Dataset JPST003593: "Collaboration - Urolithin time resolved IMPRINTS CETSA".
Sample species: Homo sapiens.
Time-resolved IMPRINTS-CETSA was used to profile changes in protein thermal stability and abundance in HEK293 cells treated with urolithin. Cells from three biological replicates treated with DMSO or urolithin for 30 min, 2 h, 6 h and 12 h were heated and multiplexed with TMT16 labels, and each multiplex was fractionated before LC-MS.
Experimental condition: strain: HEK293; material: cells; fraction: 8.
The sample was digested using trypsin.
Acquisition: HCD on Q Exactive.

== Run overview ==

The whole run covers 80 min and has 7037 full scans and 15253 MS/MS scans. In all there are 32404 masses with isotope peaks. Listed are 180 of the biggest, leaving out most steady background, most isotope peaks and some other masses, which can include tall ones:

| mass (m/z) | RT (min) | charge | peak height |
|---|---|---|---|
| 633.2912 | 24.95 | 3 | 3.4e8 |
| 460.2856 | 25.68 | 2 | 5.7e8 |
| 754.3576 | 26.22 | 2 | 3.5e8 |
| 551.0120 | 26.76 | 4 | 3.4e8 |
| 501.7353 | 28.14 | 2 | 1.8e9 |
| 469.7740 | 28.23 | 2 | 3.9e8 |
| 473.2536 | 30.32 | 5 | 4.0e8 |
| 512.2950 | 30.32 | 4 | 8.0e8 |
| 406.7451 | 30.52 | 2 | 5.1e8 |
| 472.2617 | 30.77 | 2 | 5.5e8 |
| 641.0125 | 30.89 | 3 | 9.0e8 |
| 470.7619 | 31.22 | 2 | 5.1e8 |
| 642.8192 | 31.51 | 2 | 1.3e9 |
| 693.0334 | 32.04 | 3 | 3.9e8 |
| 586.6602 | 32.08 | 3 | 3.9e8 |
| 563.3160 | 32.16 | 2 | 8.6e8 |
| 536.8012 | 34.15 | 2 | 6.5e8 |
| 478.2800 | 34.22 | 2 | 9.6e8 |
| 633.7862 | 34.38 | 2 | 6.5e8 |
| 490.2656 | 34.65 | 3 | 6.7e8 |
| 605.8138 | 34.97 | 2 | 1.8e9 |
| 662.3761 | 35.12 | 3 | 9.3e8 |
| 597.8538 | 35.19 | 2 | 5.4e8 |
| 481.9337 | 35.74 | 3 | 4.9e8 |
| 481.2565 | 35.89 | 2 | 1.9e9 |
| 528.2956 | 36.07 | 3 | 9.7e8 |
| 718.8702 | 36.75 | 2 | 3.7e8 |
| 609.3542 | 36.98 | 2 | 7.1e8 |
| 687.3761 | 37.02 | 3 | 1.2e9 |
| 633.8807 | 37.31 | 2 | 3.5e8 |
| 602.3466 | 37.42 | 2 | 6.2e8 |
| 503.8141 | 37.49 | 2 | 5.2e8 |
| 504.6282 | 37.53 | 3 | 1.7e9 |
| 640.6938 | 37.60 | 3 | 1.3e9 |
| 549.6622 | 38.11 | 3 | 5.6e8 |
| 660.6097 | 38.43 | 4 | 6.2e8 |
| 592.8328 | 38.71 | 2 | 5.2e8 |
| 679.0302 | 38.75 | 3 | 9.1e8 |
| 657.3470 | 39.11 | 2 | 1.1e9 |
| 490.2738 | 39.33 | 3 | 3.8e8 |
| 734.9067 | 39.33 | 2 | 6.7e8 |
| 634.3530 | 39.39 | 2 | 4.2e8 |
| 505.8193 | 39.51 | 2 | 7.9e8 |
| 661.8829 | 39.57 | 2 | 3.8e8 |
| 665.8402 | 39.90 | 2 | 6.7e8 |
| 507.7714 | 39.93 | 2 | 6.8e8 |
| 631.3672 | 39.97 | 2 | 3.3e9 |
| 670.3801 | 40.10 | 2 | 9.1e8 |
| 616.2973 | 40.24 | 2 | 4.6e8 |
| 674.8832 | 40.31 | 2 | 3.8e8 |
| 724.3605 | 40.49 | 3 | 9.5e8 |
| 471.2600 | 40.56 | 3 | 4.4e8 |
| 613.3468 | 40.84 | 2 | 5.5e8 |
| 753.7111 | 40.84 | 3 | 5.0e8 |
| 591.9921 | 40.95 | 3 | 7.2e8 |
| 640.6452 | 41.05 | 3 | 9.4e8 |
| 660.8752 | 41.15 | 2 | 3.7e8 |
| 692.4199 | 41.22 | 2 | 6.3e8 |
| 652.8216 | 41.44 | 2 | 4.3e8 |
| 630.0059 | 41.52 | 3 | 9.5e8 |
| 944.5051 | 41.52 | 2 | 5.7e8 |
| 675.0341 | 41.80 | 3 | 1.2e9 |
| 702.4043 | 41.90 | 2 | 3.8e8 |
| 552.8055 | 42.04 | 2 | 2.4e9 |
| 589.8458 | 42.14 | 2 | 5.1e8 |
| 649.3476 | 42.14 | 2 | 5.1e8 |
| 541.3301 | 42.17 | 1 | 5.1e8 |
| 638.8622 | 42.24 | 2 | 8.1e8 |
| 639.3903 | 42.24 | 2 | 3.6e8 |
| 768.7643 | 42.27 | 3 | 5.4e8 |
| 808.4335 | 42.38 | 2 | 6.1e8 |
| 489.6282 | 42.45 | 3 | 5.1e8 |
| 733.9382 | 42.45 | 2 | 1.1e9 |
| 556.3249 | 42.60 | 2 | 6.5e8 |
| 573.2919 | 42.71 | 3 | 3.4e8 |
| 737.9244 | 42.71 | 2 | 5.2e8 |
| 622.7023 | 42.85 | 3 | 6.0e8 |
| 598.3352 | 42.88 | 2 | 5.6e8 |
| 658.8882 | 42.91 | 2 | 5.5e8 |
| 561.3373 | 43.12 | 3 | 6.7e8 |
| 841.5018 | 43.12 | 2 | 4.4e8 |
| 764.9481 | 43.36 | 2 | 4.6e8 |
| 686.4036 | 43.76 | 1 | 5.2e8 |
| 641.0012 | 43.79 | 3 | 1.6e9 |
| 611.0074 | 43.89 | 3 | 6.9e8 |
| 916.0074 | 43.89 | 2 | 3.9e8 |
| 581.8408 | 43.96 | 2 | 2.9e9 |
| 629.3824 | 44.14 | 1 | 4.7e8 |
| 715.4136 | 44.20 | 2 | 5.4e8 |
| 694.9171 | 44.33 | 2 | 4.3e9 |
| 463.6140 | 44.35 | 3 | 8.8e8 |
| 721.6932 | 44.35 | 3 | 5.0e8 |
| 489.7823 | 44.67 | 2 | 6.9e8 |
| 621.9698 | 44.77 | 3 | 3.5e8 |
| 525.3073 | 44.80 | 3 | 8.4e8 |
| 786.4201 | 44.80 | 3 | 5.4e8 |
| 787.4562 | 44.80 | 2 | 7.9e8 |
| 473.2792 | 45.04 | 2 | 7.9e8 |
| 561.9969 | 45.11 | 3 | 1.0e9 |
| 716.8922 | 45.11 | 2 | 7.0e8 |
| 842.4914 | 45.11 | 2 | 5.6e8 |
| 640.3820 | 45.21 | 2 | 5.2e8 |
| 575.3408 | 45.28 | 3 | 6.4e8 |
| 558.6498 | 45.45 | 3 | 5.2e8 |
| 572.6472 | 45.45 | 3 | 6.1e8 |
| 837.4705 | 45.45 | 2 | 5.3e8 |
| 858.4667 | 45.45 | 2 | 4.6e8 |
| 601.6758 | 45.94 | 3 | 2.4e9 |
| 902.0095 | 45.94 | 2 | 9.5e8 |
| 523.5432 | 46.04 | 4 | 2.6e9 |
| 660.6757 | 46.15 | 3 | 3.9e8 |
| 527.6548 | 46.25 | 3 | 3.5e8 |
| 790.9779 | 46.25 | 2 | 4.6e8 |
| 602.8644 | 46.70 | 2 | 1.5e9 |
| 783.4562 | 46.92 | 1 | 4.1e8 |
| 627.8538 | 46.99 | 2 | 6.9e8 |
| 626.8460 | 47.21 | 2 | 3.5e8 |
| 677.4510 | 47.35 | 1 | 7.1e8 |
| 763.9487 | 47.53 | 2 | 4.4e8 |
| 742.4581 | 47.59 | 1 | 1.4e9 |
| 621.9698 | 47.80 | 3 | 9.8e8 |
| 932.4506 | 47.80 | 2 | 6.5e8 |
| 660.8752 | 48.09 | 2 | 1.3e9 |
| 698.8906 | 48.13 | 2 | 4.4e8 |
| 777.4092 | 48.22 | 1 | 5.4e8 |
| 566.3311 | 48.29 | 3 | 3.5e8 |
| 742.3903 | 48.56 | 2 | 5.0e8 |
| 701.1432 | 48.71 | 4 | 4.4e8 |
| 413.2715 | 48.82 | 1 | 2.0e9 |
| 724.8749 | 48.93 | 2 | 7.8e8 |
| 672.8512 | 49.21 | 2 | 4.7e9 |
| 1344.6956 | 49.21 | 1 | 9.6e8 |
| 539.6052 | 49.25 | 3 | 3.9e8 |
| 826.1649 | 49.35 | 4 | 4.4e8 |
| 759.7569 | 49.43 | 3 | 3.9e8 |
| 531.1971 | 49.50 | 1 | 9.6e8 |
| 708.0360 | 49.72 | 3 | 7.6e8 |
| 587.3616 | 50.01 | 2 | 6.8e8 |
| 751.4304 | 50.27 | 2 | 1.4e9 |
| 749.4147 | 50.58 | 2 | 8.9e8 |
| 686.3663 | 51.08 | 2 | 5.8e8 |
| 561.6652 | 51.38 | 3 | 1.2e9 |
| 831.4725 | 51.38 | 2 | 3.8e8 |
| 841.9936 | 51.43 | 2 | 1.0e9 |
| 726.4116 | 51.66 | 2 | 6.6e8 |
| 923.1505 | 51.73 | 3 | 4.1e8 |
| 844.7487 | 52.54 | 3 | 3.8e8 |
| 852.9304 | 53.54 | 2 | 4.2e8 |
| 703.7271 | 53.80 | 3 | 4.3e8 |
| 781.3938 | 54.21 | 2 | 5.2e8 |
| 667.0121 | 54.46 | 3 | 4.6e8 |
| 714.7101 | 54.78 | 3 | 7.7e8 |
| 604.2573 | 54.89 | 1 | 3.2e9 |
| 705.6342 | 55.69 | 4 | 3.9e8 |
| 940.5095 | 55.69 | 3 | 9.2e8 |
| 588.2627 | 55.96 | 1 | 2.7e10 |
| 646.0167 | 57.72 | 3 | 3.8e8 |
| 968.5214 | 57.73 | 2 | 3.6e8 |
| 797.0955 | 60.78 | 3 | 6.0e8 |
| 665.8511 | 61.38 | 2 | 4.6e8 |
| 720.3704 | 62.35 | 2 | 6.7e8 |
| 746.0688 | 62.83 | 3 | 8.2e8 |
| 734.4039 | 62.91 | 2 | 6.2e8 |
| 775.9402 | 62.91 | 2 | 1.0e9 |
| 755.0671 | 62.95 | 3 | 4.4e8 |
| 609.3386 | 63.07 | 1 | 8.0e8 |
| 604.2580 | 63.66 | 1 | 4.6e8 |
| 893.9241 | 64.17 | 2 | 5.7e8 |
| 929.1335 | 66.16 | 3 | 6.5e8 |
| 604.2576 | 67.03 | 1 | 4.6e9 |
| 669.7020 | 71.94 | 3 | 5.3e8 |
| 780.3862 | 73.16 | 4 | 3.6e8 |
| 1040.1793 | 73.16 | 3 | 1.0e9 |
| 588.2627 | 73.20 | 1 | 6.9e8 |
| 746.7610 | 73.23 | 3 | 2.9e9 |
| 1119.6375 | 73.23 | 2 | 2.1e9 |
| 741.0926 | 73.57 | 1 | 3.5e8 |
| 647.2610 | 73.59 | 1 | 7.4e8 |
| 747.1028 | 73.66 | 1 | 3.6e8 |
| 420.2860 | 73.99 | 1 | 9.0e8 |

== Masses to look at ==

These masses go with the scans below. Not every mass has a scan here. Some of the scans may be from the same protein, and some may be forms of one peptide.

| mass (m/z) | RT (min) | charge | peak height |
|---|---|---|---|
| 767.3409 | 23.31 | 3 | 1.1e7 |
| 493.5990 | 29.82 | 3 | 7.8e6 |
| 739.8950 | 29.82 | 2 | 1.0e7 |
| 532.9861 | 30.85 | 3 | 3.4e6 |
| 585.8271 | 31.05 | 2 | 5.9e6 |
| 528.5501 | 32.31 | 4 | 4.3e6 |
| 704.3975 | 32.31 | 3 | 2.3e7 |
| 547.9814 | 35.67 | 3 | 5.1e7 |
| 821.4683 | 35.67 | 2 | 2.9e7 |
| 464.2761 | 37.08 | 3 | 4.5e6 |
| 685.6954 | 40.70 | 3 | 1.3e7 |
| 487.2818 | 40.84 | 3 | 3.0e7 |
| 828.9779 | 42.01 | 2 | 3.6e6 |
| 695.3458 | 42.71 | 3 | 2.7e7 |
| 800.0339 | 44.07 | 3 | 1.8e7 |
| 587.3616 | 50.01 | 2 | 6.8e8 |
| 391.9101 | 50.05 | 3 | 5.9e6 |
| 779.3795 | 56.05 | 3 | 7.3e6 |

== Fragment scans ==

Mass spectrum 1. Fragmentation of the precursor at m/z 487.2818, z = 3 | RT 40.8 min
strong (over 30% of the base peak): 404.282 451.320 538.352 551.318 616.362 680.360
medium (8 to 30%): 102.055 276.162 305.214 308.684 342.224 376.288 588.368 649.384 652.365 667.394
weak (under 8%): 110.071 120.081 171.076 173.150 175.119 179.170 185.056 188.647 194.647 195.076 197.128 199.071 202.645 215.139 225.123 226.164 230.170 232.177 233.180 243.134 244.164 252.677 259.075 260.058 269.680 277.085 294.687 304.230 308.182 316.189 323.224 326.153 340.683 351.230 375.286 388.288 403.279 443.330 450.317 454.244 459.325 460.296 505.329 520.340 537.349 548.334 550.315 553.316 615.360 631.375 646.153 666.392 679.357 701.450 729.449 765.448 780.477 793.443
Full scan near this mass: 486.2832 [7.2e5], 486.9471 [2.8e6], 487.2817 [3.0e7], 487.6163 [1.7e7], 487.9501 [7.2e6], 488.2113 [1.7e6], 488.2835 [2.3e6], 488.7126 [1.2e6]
Ions assigned:
m/z 451.320: y1
m/z 226.164: y1 2+
m/z 538.352: y2
m/z 269.680: y2 2+
m/z 667.394: y3
m/z 780.477: y4
m/z 404.282: b1
m/z 551.318: b2
m/z 680.360: b3
m/z 793.443: b4
m/z 520.340: y2-H2O
m/z 649.384: y3-H2O
m/z 616.362: b3-CH4SO
m/z 729.449: b4-CH4SO
m/z 376.288: a1
m/z 652.365: a3
m/z 765.448: a4
m/z 215.139: int EL-CO
m/z 225.123: int EL-H2O
m/z 243.134: int EL
m/z 259.075: int M[+15.9949]E-H2O
m/z 277.085: int M[+15.9949]E
m/z 102.055: immonium E
m/z 305.214: tag ion
Candidates, best first:
* [+304.2071]-VM[+15.9949]ELESK[+304.2071] (confidence 0.99)

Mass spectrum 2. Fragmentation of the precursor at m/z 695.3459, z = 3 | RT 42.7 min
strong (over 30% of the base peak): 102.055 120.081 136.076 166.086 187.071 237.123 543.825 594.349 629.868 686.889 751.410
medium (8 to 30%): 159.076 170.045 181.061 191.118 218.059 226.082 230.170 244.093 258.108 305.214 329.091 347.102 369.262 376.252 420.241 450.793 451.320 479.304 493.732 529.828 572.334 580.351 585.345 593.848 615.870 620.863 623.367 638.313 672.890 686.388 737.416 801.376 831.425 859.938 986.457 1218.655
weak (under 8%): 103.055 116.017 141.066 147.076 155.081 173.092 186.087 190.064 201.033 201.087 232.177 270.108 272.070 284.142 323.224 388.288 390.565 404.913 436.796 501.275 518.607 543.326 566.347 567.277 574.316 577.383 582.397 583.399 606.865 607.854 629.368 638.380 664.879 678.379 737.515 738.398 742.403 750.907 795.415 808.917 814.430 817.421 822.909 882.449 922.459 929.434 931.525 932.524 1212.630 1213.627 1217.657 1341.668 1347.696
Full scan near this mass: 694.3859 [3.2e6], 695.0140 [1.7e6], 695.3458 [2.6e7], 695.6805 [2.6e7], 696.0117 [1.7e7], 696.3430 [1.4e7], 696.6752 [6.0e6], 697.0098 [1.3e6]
Ions assigned:
m/z 166.086: y1
m/z 237.123: y2
m/z 737.515: b1
m/z 369.262: b1 2+
m/z 450.793: b2 2+
m/z 479.304: b3 2+
m/z 543.825: b4 2+
m/z 594.349: b5 2+
m/z 629.868: b6 2+
m/z 686.889: b7 2+
m/z 751.410: b8 2+
m/z 831.425: b9 2+
m/z 859.938: b10 2+
m/z 585.345: b5-H2O 2+
m/z 620.863: b6-H2O 2+
m/z 678.379: b7-NH3 2+
m/z 742.403: b8-H2O 2+
m/z 822.909: b9-NH3 2+
m/z 155.081: int TA-H2O
m/z 159.076: int GE-CO
m/z 173.092: int TA
m/z 186.087: int AN
m/z 187.071: int GE
m/z 190.064: int C[+57.0215]G-CO
m/z 201.087: int EA
m/z 218.059: int C[+57.0215]G
m/z 226.082: int NE-H2O
m/z 244.093: int NE
m/z 258.108: int GEA
m/z 329.091: int EC[+57.0215]G-H2O
m/z 347.102: int EC[+57.0215]G
m/z 102.055: immonium E
m/z 120.081: immonium F
m/z 136.076: immonium Y
m/z 305.214: tag ion
Candidates, best first:
* [+304.2071]-K[+304.2071]YGETANEC[+57.0215]GEAF (confidence 0.99)

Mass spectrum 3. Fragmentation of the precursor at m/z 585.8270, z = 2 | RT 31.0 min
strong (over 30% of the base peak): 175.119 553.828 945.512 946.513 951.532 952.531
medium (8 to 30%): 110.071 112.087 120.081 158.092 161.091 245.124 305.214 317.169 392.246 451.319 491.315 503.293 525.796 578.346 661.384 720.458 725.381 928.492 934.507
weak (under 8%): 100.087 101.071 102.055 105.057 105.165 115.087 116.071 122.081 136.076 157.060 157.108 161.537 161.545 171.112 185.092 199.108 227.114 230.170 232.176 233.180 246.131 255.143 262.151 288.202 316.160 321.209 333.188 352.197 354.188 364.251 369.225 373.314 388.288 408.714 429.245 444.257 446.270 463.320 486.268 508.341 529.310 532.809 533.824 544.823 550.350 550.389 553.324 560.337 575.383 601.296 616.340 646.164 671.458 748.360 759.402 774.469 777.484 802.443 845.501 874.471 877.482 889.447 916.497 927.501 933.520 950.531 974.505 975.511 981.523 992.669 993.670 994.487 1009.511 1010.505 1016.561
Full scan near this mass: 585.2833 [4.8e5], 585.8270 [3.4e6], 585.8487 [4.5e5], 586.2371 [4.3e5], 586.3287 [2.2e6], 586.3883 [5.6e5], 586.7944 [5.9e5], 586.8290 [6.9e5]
Ions assigned:
m/z 175.119: y1
m/z 262.151: y2
m/z 333.188: y3
m/z 446.270: y4
m/z 392.246: b1
m/z 491.315: b2
m/z 578.346: b3
m/z 725.381: b4
m/z 157.108: y1-H2O
m/z 158.092: y1-NH3
m/z 245.124: y2-NH3
m/z 316.160: y3-NH3
m/z 429.245: y4-NH3
m/z 529.310: y5-CH4SO
m/z 616.340: y6-CH4SO
m/z 560.337: b3-H2O
m/z 661.384: b4-CH4SO
m/z 774.469: b5-CH4SO
m/z 845.501: b6-CH4SO
m/z 364.251: a1
m/z 463.320: a2
m/z 550.350: a3
m/z 553.828: precursor-CH4SO 2+
m/z 112.087: immonium R-NH3
m/z 305.214: tag ion
Candidates, best first:
* [+304.2071]-SVSM[+15.9949]IASR (confidence 0.99)

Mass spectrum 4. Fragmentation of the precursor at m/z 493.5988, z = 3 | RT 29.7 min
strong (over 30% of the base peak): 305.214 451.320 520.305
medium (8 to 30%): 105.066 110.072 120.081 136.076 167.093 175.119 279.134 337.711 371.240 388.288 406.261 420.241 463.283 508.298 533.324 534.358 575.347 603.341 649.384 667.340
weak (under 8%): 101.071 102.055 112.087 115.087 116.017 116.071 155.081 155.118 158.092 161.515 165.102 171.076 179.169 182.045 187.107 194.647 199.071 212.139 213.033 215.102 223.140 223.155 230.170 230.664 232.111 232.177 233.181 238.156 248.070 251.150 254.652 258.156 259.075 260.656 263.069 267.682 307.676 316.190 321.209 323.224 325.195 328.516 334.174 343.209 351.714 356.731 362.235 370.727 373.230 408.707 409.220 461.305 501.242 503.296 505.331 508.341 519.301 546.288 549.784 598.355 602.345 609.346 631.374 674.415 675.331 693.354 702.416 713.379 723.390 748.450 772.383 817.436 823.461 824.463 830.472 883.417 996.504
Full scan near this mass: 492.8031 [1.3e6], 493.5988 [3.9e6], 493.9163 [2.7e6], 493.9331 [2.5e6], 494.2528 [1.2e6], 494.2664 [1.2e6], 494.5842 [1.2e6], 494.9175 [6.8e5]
Ions assigned:
m/z 451.320: y1
m/z 598.355: y2
m/z 713.379: y3
m/z 406.261: b1
m/z 463.283: b2
m/z 520.305: b3
m/z 667.340: b4
m/z 534.358: y2-CH4SO
m/z 649.384: y3-CH4SO
m/z 748.450: y4-CH4SO
m/z 603.341: b4-CH4SO
m/z 817.436: b6-CH4SO
m/z 305.214: tag ion
Candidates, best first:
* [+304.2071]-TGGM[+15.9949]VDM[+15.9949]K[+304.2071] (confidence 0.99)

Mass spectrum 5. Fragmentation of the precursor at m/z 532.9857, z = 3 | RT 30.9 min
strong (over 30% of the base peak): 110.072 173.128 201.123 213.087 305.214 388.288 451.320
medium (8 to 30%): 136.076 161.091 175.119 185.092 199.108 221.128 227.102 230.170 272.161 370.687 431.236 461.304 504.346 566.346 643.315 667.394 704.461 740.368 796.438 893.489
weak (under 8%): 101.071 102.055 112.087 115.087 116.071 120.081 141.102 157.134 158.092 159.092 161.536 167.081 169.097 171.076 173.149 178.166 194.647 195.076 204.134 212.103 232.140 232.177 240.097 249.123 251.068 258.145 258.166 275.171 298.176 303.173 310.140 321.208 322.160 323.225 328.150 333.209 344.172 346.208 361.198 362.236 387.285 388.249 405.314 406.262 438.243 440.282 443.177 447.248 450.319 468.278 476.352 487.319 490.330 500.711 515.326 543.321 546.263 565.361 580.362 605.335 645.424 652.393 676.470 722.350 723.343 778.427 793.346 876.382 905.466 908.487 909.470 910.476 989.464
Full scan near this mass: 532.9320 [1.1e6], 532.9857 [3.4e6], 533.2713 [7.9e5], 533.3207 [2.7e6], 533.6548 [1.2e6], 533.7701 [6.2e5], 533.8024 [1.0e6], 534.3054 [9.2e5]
Ions assigned:
m/z 451.320: y1
m/z 566.346: y2
m/z 667.394: y3
m/z 796.438: y4
m/z 893.489: y5
m/z 447.248: y5 2+
m/z 201.123: b2
m/z 272.161: b3
m/z 704.461: b4
m/z 778.427: y4-H2O
m/z 438.243: y5-H2O 2+
m/z 173.128: a2
m/z 676.470: a4
m/z 310.140: int PET-H2O
m/z 328.150: int PET
m/z 443.177: int PETD
m/z 102.055: immonium E
m/z 305.214: tag ion
Candidates, best first:
* SLAK[+304.2071]PETDK[+304.2071] (confidence 0.99)

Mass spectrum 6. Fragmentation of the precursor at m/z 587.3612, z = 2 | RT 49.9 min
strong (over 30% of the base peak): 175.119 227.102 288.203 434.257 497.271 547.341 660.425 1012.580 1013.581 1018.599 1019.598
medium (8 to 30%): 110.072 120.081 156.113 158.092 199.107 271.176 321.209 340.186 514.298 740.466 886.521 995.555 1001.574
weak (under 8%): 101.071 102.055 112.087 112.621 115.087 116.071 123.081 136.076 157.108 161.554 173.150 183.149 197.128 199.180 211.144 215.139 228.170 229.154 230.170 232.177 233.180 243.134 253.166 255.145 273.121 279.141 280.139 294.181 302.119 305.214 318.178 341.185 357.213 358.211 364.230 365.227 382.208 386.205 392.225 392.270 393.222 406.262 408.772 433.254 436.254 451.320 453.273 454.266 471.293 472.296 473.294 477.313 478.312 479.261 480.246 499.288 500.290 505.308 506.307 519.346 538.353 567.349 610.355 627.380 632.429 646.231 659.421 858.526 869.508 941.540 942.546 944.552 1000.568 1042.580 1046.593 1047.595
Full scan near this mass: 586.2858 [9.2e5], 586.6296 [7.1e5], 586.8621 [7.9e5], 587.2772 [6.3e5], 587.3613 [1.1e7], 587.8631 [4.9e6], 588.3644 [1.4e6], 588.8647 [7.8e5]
Ions assigned:
m/z 175.119: y1
m/z 288.203: y2
m/z 514.298: y4
m/z 627.380: y5
m/z 740.466: y6
m/z 434.257: b1
m/z 547.341: b2
m/z 660.425: b3
m/z 886.521: b5
m/z 157.108: y1-H2O
m/z 158.092: y1-NH3
m/z 271.176: y2-NH3
m/z 497.271: y4-NH3
m/z 610.355: y5-NH3
m/z 406.262: a1
m/z 519.346: a2
m/z 632.429: a3
m/z 858.526: a5
m/z 183.149: int LP-CO
m/z 199.107: int PE-CO
m/z 211.144: int LP
m/z 215.139: int EI-CO
m/z 227.102: int PE
m/z 243.134: int EI
m/z 340.186: int LPE
m/z 453.273: int LLPE
m/z 102.055: immonium E
m/z 112.087: immonium R-NH3
m/z 305.214: tag ion
Candidates, best first:
* [+304.2071]-ELLPEIR (confidence 0.90)

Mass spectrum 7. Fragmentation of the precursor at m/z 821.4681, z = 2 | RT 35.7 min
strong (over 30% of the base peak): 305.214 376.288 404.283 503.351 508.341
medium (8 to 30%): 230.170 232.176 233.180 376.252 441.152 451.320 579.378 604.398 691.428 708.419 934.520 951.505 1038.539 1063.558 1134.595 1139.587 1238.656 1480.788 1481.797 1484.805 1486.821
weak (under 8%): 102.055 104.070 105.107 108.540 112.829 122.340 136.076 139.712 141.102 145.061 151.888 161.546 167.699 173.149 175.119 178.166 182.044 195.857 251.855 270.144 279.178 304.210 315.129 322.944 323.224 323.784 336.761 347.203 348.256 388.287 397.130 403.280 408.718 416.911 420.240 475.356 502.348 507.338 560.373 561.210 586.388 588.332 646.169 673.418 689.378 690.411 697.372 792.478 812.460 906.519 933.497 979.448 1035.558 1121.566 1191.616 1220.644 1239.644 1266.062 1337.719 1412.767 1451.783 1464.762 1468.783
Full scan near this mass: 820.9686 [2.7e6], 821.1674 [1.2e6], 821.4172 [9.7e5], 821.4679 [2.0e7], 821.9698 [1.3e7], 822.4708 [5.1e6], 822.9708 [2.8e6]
Ions assigned:
m/z 451.320: y1
m/z 508.341: y2
m/z 579.378: y3
m/z 708.419: y4
m/z 951.505: y6
m/z 1038.539: y7
m/z 1139.587: y8
m/z 1238.656: y9
m/z 404.283: b1
m/z 503.351: b2
m/z 604.398: b3
m/z 691.428: b4
m/z 934.520: b6
m/z 1063.558: b7
m/z 1134.595: b8
m/z 1191.616: b9
m/z 690.411: y4-H2O
m/z 933.497: y6-H2O
m/z 1121.566: y8-H2O
m/z 1220.644: y9-H2O
m/z 586.388: b3-H2O
m/z 673.418: b4-H2O
m/z 376.288: a1
m/z 475.356: a2
m/z 906.519: a6
m/z 1035.558: a7
m/z 812.460: precursor-H2O 2+
m/z 315.129: int NEA
m/z 102.055: immonium E
m/z 305.214: tag ion
Candidates, best first:
* [+304.2071]-VVTSENEAGK[+304.2071] (confidence 0.99)

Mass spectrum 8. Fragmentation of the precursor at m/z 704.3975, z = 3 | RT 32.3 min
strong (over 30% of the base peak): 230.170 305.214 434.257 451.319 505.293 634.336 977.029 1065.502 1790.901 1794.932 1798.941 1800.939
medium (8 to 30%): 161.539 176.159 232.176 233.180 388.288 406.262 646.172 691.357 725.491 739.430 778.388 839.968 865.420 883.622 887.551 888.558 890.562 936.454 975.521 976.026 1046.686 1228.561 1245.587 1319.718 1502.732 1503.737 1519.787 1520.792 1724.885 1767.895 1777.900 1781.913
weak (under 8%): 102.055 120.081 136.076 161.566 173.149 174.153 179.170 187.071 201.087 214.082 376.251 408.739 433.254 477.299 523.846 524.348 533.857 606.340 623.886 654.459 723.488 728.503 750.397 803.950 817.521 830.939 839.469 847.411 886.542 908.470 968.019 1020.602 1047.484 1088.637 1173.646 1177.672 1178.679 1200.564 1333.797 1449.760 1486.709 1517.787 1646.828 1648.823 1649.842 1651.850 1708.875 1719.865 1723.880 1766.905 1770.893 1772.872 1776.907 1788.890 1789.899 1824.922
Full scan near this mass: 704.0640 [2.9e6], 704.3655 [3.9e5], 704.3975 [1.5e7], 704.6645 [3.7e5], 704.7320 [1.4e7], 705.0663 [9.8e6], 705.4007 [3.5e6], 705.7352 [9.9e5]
Ions assigned:
m/z 451.319: y1
m/z 883.622: y2
m/z 1046.686: y3
m/z 523.846: y3 2+
m/z 623.886: y5 2+
m/z 1333.797: y6
m/z 739.430: y8 2+
m/z 803.950: y9 2+
m/z 839.469: y10 2+
m/z 434.257: b1
m/z 505.293: b2
m/z 634.336: b3
m/z 691.357: b4
m/z 778.388: b5
m/z 865.420: b6
m/z 936.454: b7
m/z 1065.502: b8
m/z 1228.561: b9
m/z 830.939: b10 2+
m/z 847.411: b6-H2O
m/z 1047.484: b8-H2O
m/z 406.262: a1
m/z 477.299: a2
m/z 606.340: a3
m/z 750.397: a5
m/z 908.470: a7
m/z 1200.564: a9
m/z 102.055: immonium E
m/z 136.076: immonium Y
m/z 305.214: tag ion
m/z 524.348: y3 2+ M+1
m/z 839.968: y10 2+ M+1
Candidates, best first:
* [+304.2071]-EAEGSSAEYK[+304.2071]K[+304.2071] (confidence 0.99)

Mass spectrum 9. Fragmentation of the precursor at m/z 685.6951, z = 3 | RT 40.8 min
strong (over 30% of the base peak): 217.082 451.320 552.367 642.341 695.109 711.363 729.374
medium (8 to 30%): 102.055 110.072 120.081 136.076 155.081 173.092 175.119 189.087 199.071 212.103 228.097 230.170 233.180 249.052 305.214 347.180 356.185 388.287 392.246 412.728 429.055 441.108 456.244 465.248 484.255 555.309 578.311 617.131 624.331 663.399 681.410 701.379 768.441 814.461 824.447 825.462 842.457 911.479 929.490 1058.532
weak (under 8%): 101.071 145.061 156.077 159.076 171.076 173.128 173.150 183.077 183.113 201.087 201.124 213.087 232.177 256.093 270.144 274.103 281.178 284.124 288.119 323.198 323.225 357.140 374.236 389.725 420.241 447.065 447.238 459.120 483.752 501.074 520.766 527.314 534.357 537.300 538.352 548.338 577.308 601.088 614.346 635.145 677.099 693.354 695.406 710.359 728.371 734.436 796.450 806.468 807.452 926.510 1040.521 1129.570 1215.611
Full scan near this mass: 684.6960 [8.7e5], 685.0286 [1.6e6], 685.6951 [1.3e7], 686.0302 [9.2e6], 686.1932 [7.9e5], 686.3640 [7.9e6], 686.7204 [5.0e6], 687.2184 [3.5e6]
Ions assigned:
m/z 451.320: y1
m/z 552.367: y2
m/z 681.410: y3
m/z 768.441: y4
m/z 825.462: y5
m/z 926.510: y6
m/z 392.246: b1
m/z 555.309: b2
m/z 642.341: b3
m/z 729.374: b4
m/z 842.457: b5
m/z 929.490: b6
m/z 1058.532: b7
m/z 1129.570: b8
m/z 534.357: y2-H2O
m/z 663.399: y3-H2O
m/z 807.452: y5-H2O
m/z 537.300: b2-H2O
m/z 624.331: b3-H2O
m/z 711.363: b4-H2O
m/z 824.447: b5-H2O
m/z 911.479: b6-H2O
m/z 1040.521: b7-H2O
m/z 527.314: a2
m/z 614.346: a3
m/z 701.379: a4
m/z 814.461: a5
m/z 145.061: int GS
m/z 155.081: int AT-H2O
m/z 159.076: int TG
m/z 173.092: int AT
m/z 173.128: int SI-CO
m/z 183.077: int EA-H2O
m/z 183.113: int SI-H2O
m/z 189.087: int SE-CO
m/z 199.071: int SE-H2O
m/z 201.087: int EA
m/z 201.124: int SI
m/z 217.082: int SE
m/z 256.093: int GSE-H2O
m/z 274.103: int GSE
m/z 288.119: int SEA
m/z 102.055: immonium E
m/z 136.076: immonium Y
m/z 305.214: tag ion
Candidates, best first:
* [+304.2071]-SYSSISEATGSETK[+304.2071] (confidence 0.99)

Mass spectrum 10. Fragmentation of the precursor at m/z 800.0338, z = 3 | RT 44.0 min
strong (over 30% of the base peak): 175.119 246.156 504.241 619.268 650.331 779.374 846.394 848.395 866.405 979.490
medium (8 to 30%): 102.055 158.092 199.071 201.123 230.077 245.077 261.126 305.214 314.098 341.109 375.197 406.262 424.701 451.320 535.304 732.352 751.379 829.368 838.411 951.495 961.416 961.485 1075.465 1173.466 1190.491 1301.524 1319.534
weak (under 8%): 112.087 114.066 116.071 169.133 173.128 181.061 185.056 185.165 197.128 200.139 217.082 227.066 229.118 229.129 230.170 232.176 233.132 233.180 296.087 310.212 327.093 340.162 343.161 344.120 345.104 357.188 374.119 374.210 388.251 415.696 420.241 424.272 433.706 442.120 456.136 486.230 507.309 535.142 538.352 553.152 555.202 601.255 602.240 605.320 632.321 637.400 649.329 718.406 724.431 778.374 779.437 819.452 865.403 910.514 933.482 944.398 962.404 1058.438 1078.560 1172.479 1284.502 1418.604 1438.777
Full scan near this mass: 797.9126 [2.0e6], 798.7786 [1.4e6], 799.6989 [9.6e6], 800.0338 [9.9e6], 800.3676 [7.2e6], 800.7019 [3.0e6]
Ions assigned:
m/z 175.119: y1
m/z 246.156: y2
m/z 375.197: y3
m/z 504.241: y4
m/z 619.268: y5
m/z 732.352: y6
m/z 846.394: y7
m/z 961.416: y8
m/z 1075.465: y9
m/z 1190.491: y10
m/z 1319.534: y11
m/z 1418.604: y12
m/z 406.262: b1
m/z 535.304: b2
m/z 650.331: b3
m/z 779.374: b4
m/z 866.405: b5
m/z 979.490: b6
m/z 1078.560: b7
m/z 158.092: y1-NH3
m/z 229.129: y2-NH3
m/z 357.188: y3-H2O
m/z 486.230: y4-H2O
m/z 601.255: y5-H2O
m/z 602.240: y5-NH3
m/z 829.368: y7-NH3
m/z 944.398: y8-NH3
m/z 1058.438: y9-NH3
m/z 1172.479: y10-H2O
m/z 1173.466: y10-NH3
m/z 1301.524: y11-H2O
m/z 632.321: b3-H2O
m/z 848.395: b5-H2O
m/z 961.485: b6-H2O
m/z 507.309: a2
m/z 751.379: a4
m/z 838.411: a5
m/z 951.495: a6
m/z 173.128: int SL-CO
m/z 199.071: int ES-H2O
m/z 201.123: int SL
m/z 217.082: int ES
m/z 227.066: int ED-H2O
m/z 229.118: int VE
m/z 230.077: int N[+0.9840]N
m/z 245.077: int ED
m/z 343.161: int DNI
m/z 344.120: int NDN
m/z 345.104: int N[+0.9840]ND
m/z 374.119: int EDE
m/z 102.055: immonium E
m/z 112.087: immonium R-NH3
m/z 305.214: tag ion
Candidates, best first:
* [+304.2071]-TEDESLVEN[+0.9840]NDNIDEEAR picked at isotope +1 (confidence 0.90)

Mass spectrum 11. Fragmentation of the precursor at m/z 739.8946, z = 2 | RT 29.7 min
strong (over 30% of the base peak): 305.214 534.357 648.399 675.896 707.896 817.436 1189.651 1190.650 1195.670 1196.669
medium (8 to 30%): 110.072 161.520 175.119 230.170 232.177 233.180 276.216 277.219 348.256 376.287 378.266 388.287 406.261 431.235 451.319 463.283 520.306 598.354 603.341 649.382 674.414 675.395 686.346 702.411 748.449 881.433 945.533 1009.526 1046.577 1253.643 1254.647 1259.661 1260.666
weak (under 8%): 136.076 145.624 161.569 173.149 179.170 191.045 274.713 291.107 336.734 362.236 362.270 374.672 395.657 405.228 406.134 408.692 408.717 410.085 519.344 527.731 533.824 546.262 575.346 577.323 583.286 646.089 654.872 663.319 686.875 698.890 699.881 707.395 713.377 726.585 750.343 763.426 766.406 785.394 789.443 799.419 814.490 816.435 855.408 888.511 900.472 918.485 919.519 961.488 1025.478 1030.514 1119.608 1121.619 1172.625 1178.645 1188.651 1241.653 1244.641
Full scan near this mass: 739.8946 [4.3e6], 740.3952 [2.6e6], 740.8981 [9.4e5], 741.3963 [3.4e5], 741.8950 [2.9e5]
Same neutral mass as scan 4, at another charge and at about the same time. Recurring here: that scan's b1, b2, b3, y1, y2 and y3.
Ions assigned:
m/z 451.319: y1
m/z 598.354: y2
m/z 713.377: y3
m/z 406.261: b1
m/z 463.283: b2
m/z 520.306: b3
m/z 766.406: b5
m/z 881.433: b6
m/z 534.357: y2-CH4SO
m/z 649.382: y3-CH4SO
m/z 748.449: y4-CH4SO
m/z 1009.526: y7-CH4SO
m/z 603.341: b4-CH4SO
m/z 702.411: b5-CH4SO
m/z 817.436: b6-CH4SO
m/z 378.266: a1
m/z 707.896: precursor-CH4SO 2+
m/z 305.214: tag ion
Candidates, best first:
* [+304.2071]-TGGM[+15.9949]VDM[+15.9949]K[+304.2071] (confidence 0.90)

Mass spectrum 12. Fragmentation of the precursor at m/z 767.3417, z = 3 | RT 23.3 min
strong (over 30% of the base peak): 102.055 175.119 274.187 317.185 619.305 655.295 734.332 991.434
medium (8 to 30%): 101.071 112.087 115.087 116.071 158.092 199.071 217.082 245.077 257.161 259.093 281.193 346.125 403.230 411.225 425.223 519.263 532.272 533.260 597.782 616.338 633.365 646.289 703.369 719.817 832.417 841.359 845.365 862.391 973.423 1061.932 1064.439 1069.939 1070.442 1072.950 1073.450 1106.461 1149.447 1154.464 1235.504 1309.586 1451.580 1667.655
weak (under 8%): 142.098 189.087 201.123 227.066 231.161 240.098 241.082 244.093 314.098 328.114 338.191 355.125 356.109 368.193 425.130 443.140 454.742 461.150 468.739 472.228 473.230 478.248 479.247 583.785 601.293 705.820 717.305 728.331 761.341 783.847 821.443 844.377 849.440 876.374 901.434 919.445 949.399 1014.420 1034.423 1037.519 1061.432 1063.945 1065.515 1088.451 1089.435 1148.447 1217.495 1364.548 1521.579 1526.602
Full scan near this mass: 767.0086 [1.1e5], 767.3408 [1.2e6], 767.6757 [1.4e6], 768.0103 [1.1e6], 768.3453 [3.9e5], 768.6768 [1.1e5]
Ions assigned:
m/z 175.119: y1
m/z 274.187: y2
m/z 403.230: y3
m/z 532.272: y4
m/z 619.305: y5
m/z 734.332: y6
m/z 862.391: y7
m/z 991.434: y8
m/z 1106.461: y9
m/z 1235.504: y10
m/z 1364.548: y11
m/z 1451.580: y12
m/z 1667.655: y14
m/z 231.161: b1 2+
m/z 633.365: b3
m/z 317.185: b3 2+
m/z 849.440: b5
m/z 425.223: b5 2+
m/z 468.739: b6 2+
m/z 1065.515: b7
m/z 533.260: b7 2+
m/z 597.782: b8 2+
m/z 1309.586: b9
m/z 655.295: b9 2+
m/z 719.817: b10 2+
m/z 783.847: b11 2+
m/z 841.359: b12 2+
m/z 949.399: b14 2+
m/z 158.092: y1-NH3
m/z 257.161: y2-NH3
m/z 601.293: y5-H2O
m/z 717.305: y6-NH3
m/z 844.377: y7-H2O
m/z 845.365: y7-NH3
m/z 973.423: y8-H2O
m/z 1088.451: y9-H2O
m/z 1089.435: y9-NH3
m/z 1217.495: y10-H2O
m/z 616.338: b3-NH3
m/z 703.369: b4-NH3
m/z 832.417: b5-NH3
m/z 919.445: b6-NH3
m/z 646.289: b9-H2O 2+
m/z 821.443: a5
m/z 1037.519: a7
m/z 761.341: precursor-H2O 3+
m/z 189.087: int SE-CO
m/z 199.071: int SE-H2O
m/z 217.082: int SE
m/z 227.066: int ED-H2O
m/z 241.082: int EE-H2O
m/z 244.093: int QD
m/z 245.077: int ED
m/z 259.093: int EE
m/z 328.114: int ESE-H2O
m/z 346.125: int ESE
m/z 461.150: int SEED
m/z 101.071: immonium Q
m/z 102.055: immonium E
m/z 112.087: immonium R-NH3
Candidates, best first:
* [+304.2071]-RGDSESEEDEQDSEEVR (confidence 0.99)

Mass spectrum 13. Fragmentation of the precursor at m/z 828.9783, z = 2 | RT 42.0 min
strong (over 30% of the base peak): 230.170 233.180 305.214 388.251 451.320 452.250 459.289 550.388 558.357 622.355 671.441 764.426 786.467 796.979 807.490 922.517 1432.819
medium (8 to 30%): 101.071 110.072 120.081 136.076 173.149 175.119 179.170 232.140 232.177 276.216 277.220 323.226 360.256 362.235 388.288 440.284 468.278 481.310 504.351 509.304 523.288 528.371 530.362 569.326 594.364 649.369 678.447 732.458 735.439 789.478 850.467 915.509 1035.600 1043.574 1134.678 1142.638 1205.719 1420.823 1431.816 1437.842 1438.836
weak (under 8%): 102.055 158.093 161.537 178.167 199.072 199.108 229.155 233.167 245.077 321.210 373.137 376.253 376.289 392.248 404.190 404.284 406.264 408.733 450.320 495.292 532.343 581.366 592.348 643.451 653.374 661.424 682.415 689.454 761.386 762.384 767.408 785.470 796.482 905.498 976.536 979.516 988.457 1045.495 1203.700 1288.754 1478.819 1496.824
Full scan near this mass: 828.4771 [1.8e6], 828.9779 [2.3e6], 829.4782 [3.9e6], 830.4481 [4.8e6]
Ions assigned:
m/z 451.320: y1
m/z 550.388: y2
m/z 678.447: y3
m/z 807.490: y4
m/z 922.517: y5
m/z 1035.600: y6
m/z 1134.678: y7
m/z 452.250: b1
m/z 523.288: b2
m/z 622.355: b3
m/z 735.439: b4
m/z 850.467: b5
m/z 979.516: b6
m/z 661.424: y3-NH3
m/z 789.478: y4-H2O
m/z 905.498: y5-NH3
m/z 509.304: y6-H2O 2+
m/z 459.289: b2-CH4SO
m/z 558.357: b3-CH4SO
m/z 671.441: b4-CH4SO
m/z 786.467: b5-CH4SO
m/z 915.509: b6-CH4SO
m/z 1043.574: b7-CH4SO
m/z 1142.638: b8-CH4SO
m/z 495.292: a2
m/z 594.364: a3
m/z 796.979: precursor-CH4SO 2+
m/z 373.137: int N[+0.9840]EQ
m/z 101.071: immonium Q
m/z 102.055: immonium E
m/z 305.214: tag ion
Candidates, best first:
* [+304.2071]-M[+15.9949]AVLN[+0.9840]EQVK[+304.2071] (confidence 0.99)

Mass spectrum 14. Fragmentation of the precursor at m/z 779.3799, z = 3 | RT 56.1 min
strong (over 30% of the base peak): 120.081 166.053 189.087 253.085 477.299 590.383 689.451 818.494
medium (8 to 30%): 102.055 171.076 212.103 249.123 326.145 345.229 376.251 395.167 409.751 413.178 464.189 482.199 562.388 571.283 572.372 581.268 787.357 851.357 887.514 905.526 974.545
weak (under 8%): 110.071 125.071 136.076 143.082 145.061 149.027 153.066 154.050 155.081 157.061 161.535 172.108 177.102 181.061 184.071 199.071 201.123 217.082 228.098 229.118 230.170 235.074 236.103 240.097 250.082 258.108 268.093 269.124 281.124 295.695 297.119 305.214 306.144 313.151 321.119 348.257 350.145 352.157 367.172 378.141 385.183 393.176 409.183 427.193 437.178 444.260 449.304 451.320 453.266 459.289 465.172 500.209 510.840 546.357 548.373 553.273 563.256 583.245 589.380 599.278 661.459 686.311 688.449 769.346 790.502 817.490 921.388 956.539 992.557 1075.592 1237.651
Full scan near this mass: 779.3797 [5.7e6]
Ions assigned:
m/z 166.053: y1
m/z 253.085: y2
m/z 352.157: y3
m/z 851.357: y10
m/z 376.251: b1
m/z 477.299: b2
m/z 590.383: b3
m/z 689.451: b4
m/z 818.494: b5
m/z 905.526: b6
m/z 992.557: b7
m/z 1237.651: b10
m/z 189.087: y2-CH4SO
m/z 235.074: y2-H2O
m/z 787.357: y10-CH4SO
m/z 459.289: b2-H2O
m/z 572.372: b3-H2O
m/z 887.514: b6-H2O
m/z 974.545: b7-H2O
m/z 1075.592: b8-H2O
m/z 348.257: a1
m/z 449.304: a2
m/z 562.388: a3
m/z 661.459: a4
m/z 790.502: a5
m/z 145.061: int SG
m/z 155.081: int PG
m/z 199.071: int ES-H2O
m/z 201.123: int VE-CO
m/z 212.103: int PGG
m/z 217.082: int ES
m/z 229.118: int VE
m/z 249.123: int FT
m/z 269.124: int PGGG
m/z 306.144: int GFT
m/z 313.151: int TPGG
m/z 326.145: int PGGGG
m/z 393.176: int TSGF
m/z 413.178: int PGGGGS
m/z 102.055: immonium E
m/z 120.081: immonium F
m/z 305.214: tag ion
Candidates, best first:
* [+304.2071]-ATLVESSTSGFTPGGGGSSVSM[+15.9949] (confidence 0.99)

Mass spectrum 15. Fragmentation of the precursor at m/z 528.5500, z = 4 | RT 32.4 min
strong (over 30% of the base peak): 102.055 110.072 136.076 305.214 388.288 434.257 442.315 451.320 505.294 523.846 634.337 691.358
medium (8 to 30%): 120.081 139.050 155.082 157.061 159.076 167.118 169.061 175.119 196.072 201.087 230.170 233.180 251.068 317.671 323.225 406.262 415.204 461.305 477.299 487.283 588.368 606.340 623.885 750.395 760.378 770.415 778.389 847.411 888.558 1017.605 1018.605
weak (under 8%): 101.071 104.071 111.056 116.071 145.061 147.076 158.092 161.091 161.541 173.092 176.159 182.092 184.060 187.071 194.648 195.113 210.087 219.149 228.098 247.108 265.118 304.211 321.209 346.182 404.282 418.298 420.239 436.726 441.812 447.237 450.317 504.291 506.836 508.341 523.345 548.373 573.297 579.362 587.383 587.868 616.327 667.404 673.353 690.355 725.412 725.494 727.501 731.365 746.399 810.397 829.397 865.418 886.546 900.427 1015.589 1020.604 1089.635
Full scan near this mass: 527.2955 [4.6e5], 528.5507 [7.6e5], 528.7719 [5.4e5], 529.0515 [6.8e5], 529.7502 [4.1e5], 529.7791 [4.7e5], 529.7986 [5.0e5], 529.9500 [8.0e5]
Same neutral mass as scan 8, at another charge and at about the same time. The peaks in common include scan 8's b2, b3, b4, b5, b6, y1, y3 2+ and y5 2+.
Ions assigned:
m/z 451.320: y1
m/z 442.315: y2 2+
m/z 523.846: y3 2+
m/z 588.368: y4 2+
m/z 623.885: y5 2+
m/z 667.404: y6 2+
m/z 420.239: y10 4+
m/z 434.257: b1
m/z 505.294: b2
m/z 634.337: b3
m/z 691.358: b4
m/z 778.389: b5
m/z 865.418: b6
m/z 579.362: y4-H2O 2+
m/z 487.283: b2-H2O
m/z 616.327: b3-H2O
m/z 673.353: b4-H2O
m/z 760.378: b5-H2O
m/z 847.411: b6-H2O
m/z 406.262: a1
m/z 477.299: a2
m/z 606.340: a3
m/z 750.395: a5
m/z 145.061: int GS
m/z 159.076: int SA
m/z 169.061: int EG-H2O
m/z 173.092: int AE-CO
m/z 187.071: int EG
m/z 201.087: int AE
m/z 725.412: int EYK[+304.2071]
m/z 102.055: immonium E
m/z 136.076: immonium Y
m/z 305.214: tag ion
Candidates, best first:
* [+304.2071]-EAEGSSAEYK[+304.2071]K[+304.2071] (confidence 0.99)

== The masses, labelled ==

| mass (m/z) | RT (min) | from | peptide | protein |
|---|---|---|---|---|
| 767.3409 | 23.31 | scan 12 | [+304.2071]-RGDSESEEDEQDSEEVR | C9orf78 |
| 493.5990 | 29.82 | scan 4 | [+304.2071]-TGGM[+15.9949]VDM[+15.9949]K[+304.2071] | C9orf78 |
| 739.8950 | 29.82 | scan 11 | [+304.2071]-TGGM[+15.9949]VDM[+15.9949]K[+304.2071] | C9orf78 |
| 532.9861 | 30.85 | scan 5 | SLAK[+304.2071]PETDK[+304.2071] | NASP |
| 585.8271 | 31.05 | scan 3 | [+304.2071]-SVSM[+15.9949]IASR | NASP |
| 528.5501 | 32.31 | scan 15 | [+304.2071]-EAEGSSAEYK[+304.2071]K[+304.2071] | NASP |
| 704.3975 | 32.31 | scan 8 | [+304.2071]-EAEGSSAEYK[+304.2071]K[+304.2071] | NASP |
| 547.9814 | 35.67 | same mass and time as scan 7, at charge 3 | [+304.2071]-VVTSENEAGK[+304.2071] | NASP |
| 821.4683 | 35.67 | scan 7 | [+304.2071]-VVTSENEAGK[+304.2071] | NASP |
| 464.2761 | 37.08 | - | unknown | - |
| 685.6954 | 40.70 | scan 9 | [+304.2071]-SYSSISEATGSETK[+304.2071] | PAFAH1B1 |
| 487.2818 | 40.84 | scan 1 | [+304.2071]-VM[+15.9949]ELESK[+304.2071] | PAFAH1B1 |
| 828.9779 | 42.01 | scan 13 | [+304.2071]-M[+15.9949]AVLN[+0.9840]EQVK[+304.2071] | NASP |
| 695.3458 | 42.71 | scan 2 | [+304.2071]-K[+304.2071]YGETANEC[+57.0215]GEAF | NASP |
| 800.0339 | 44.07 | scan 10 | [+304.2071]-TEDESLVEN[+0.9840]NDNIDEEAR picked at isotope +1 | NASP |
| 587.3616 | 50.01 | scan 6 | [+304.2071]-ELLPEIR | NASP |
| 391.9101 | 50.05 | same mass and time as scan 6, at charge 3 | [+304.2071]-ELLPEIR | NASP |
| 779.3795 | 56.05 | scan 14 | [+304.2071]-ATLVESSTSGFTPGGGGSSVSM[+15.9949] | NASP |

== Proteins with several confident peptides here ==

- Scans 1 and 9: 2 peptides of Platelet-activating factor acetylhydrolase IB subunit beta (PAFAH1B1, P43034). These scans cover residues 65-71 and 289-302 of its 410 residues.
- Scans 2, 3, 5, 6, 7, 8, 10, 13, 14 and 15: 9 peptides of Nuclear autoantigenic sperm protein (NASP, P49321). These scans cover residues 76-88, 123-140, 164-172, 318-327, 618-637, 644-650 and 672-697 of its 788 residues.
- Scans 4, 11 and 12: 2 peptides of Splicing factor C9orf78 (C9orf78, Q9NZ63). These scans cover residues 12-28 and 73-80 of its 289 residues.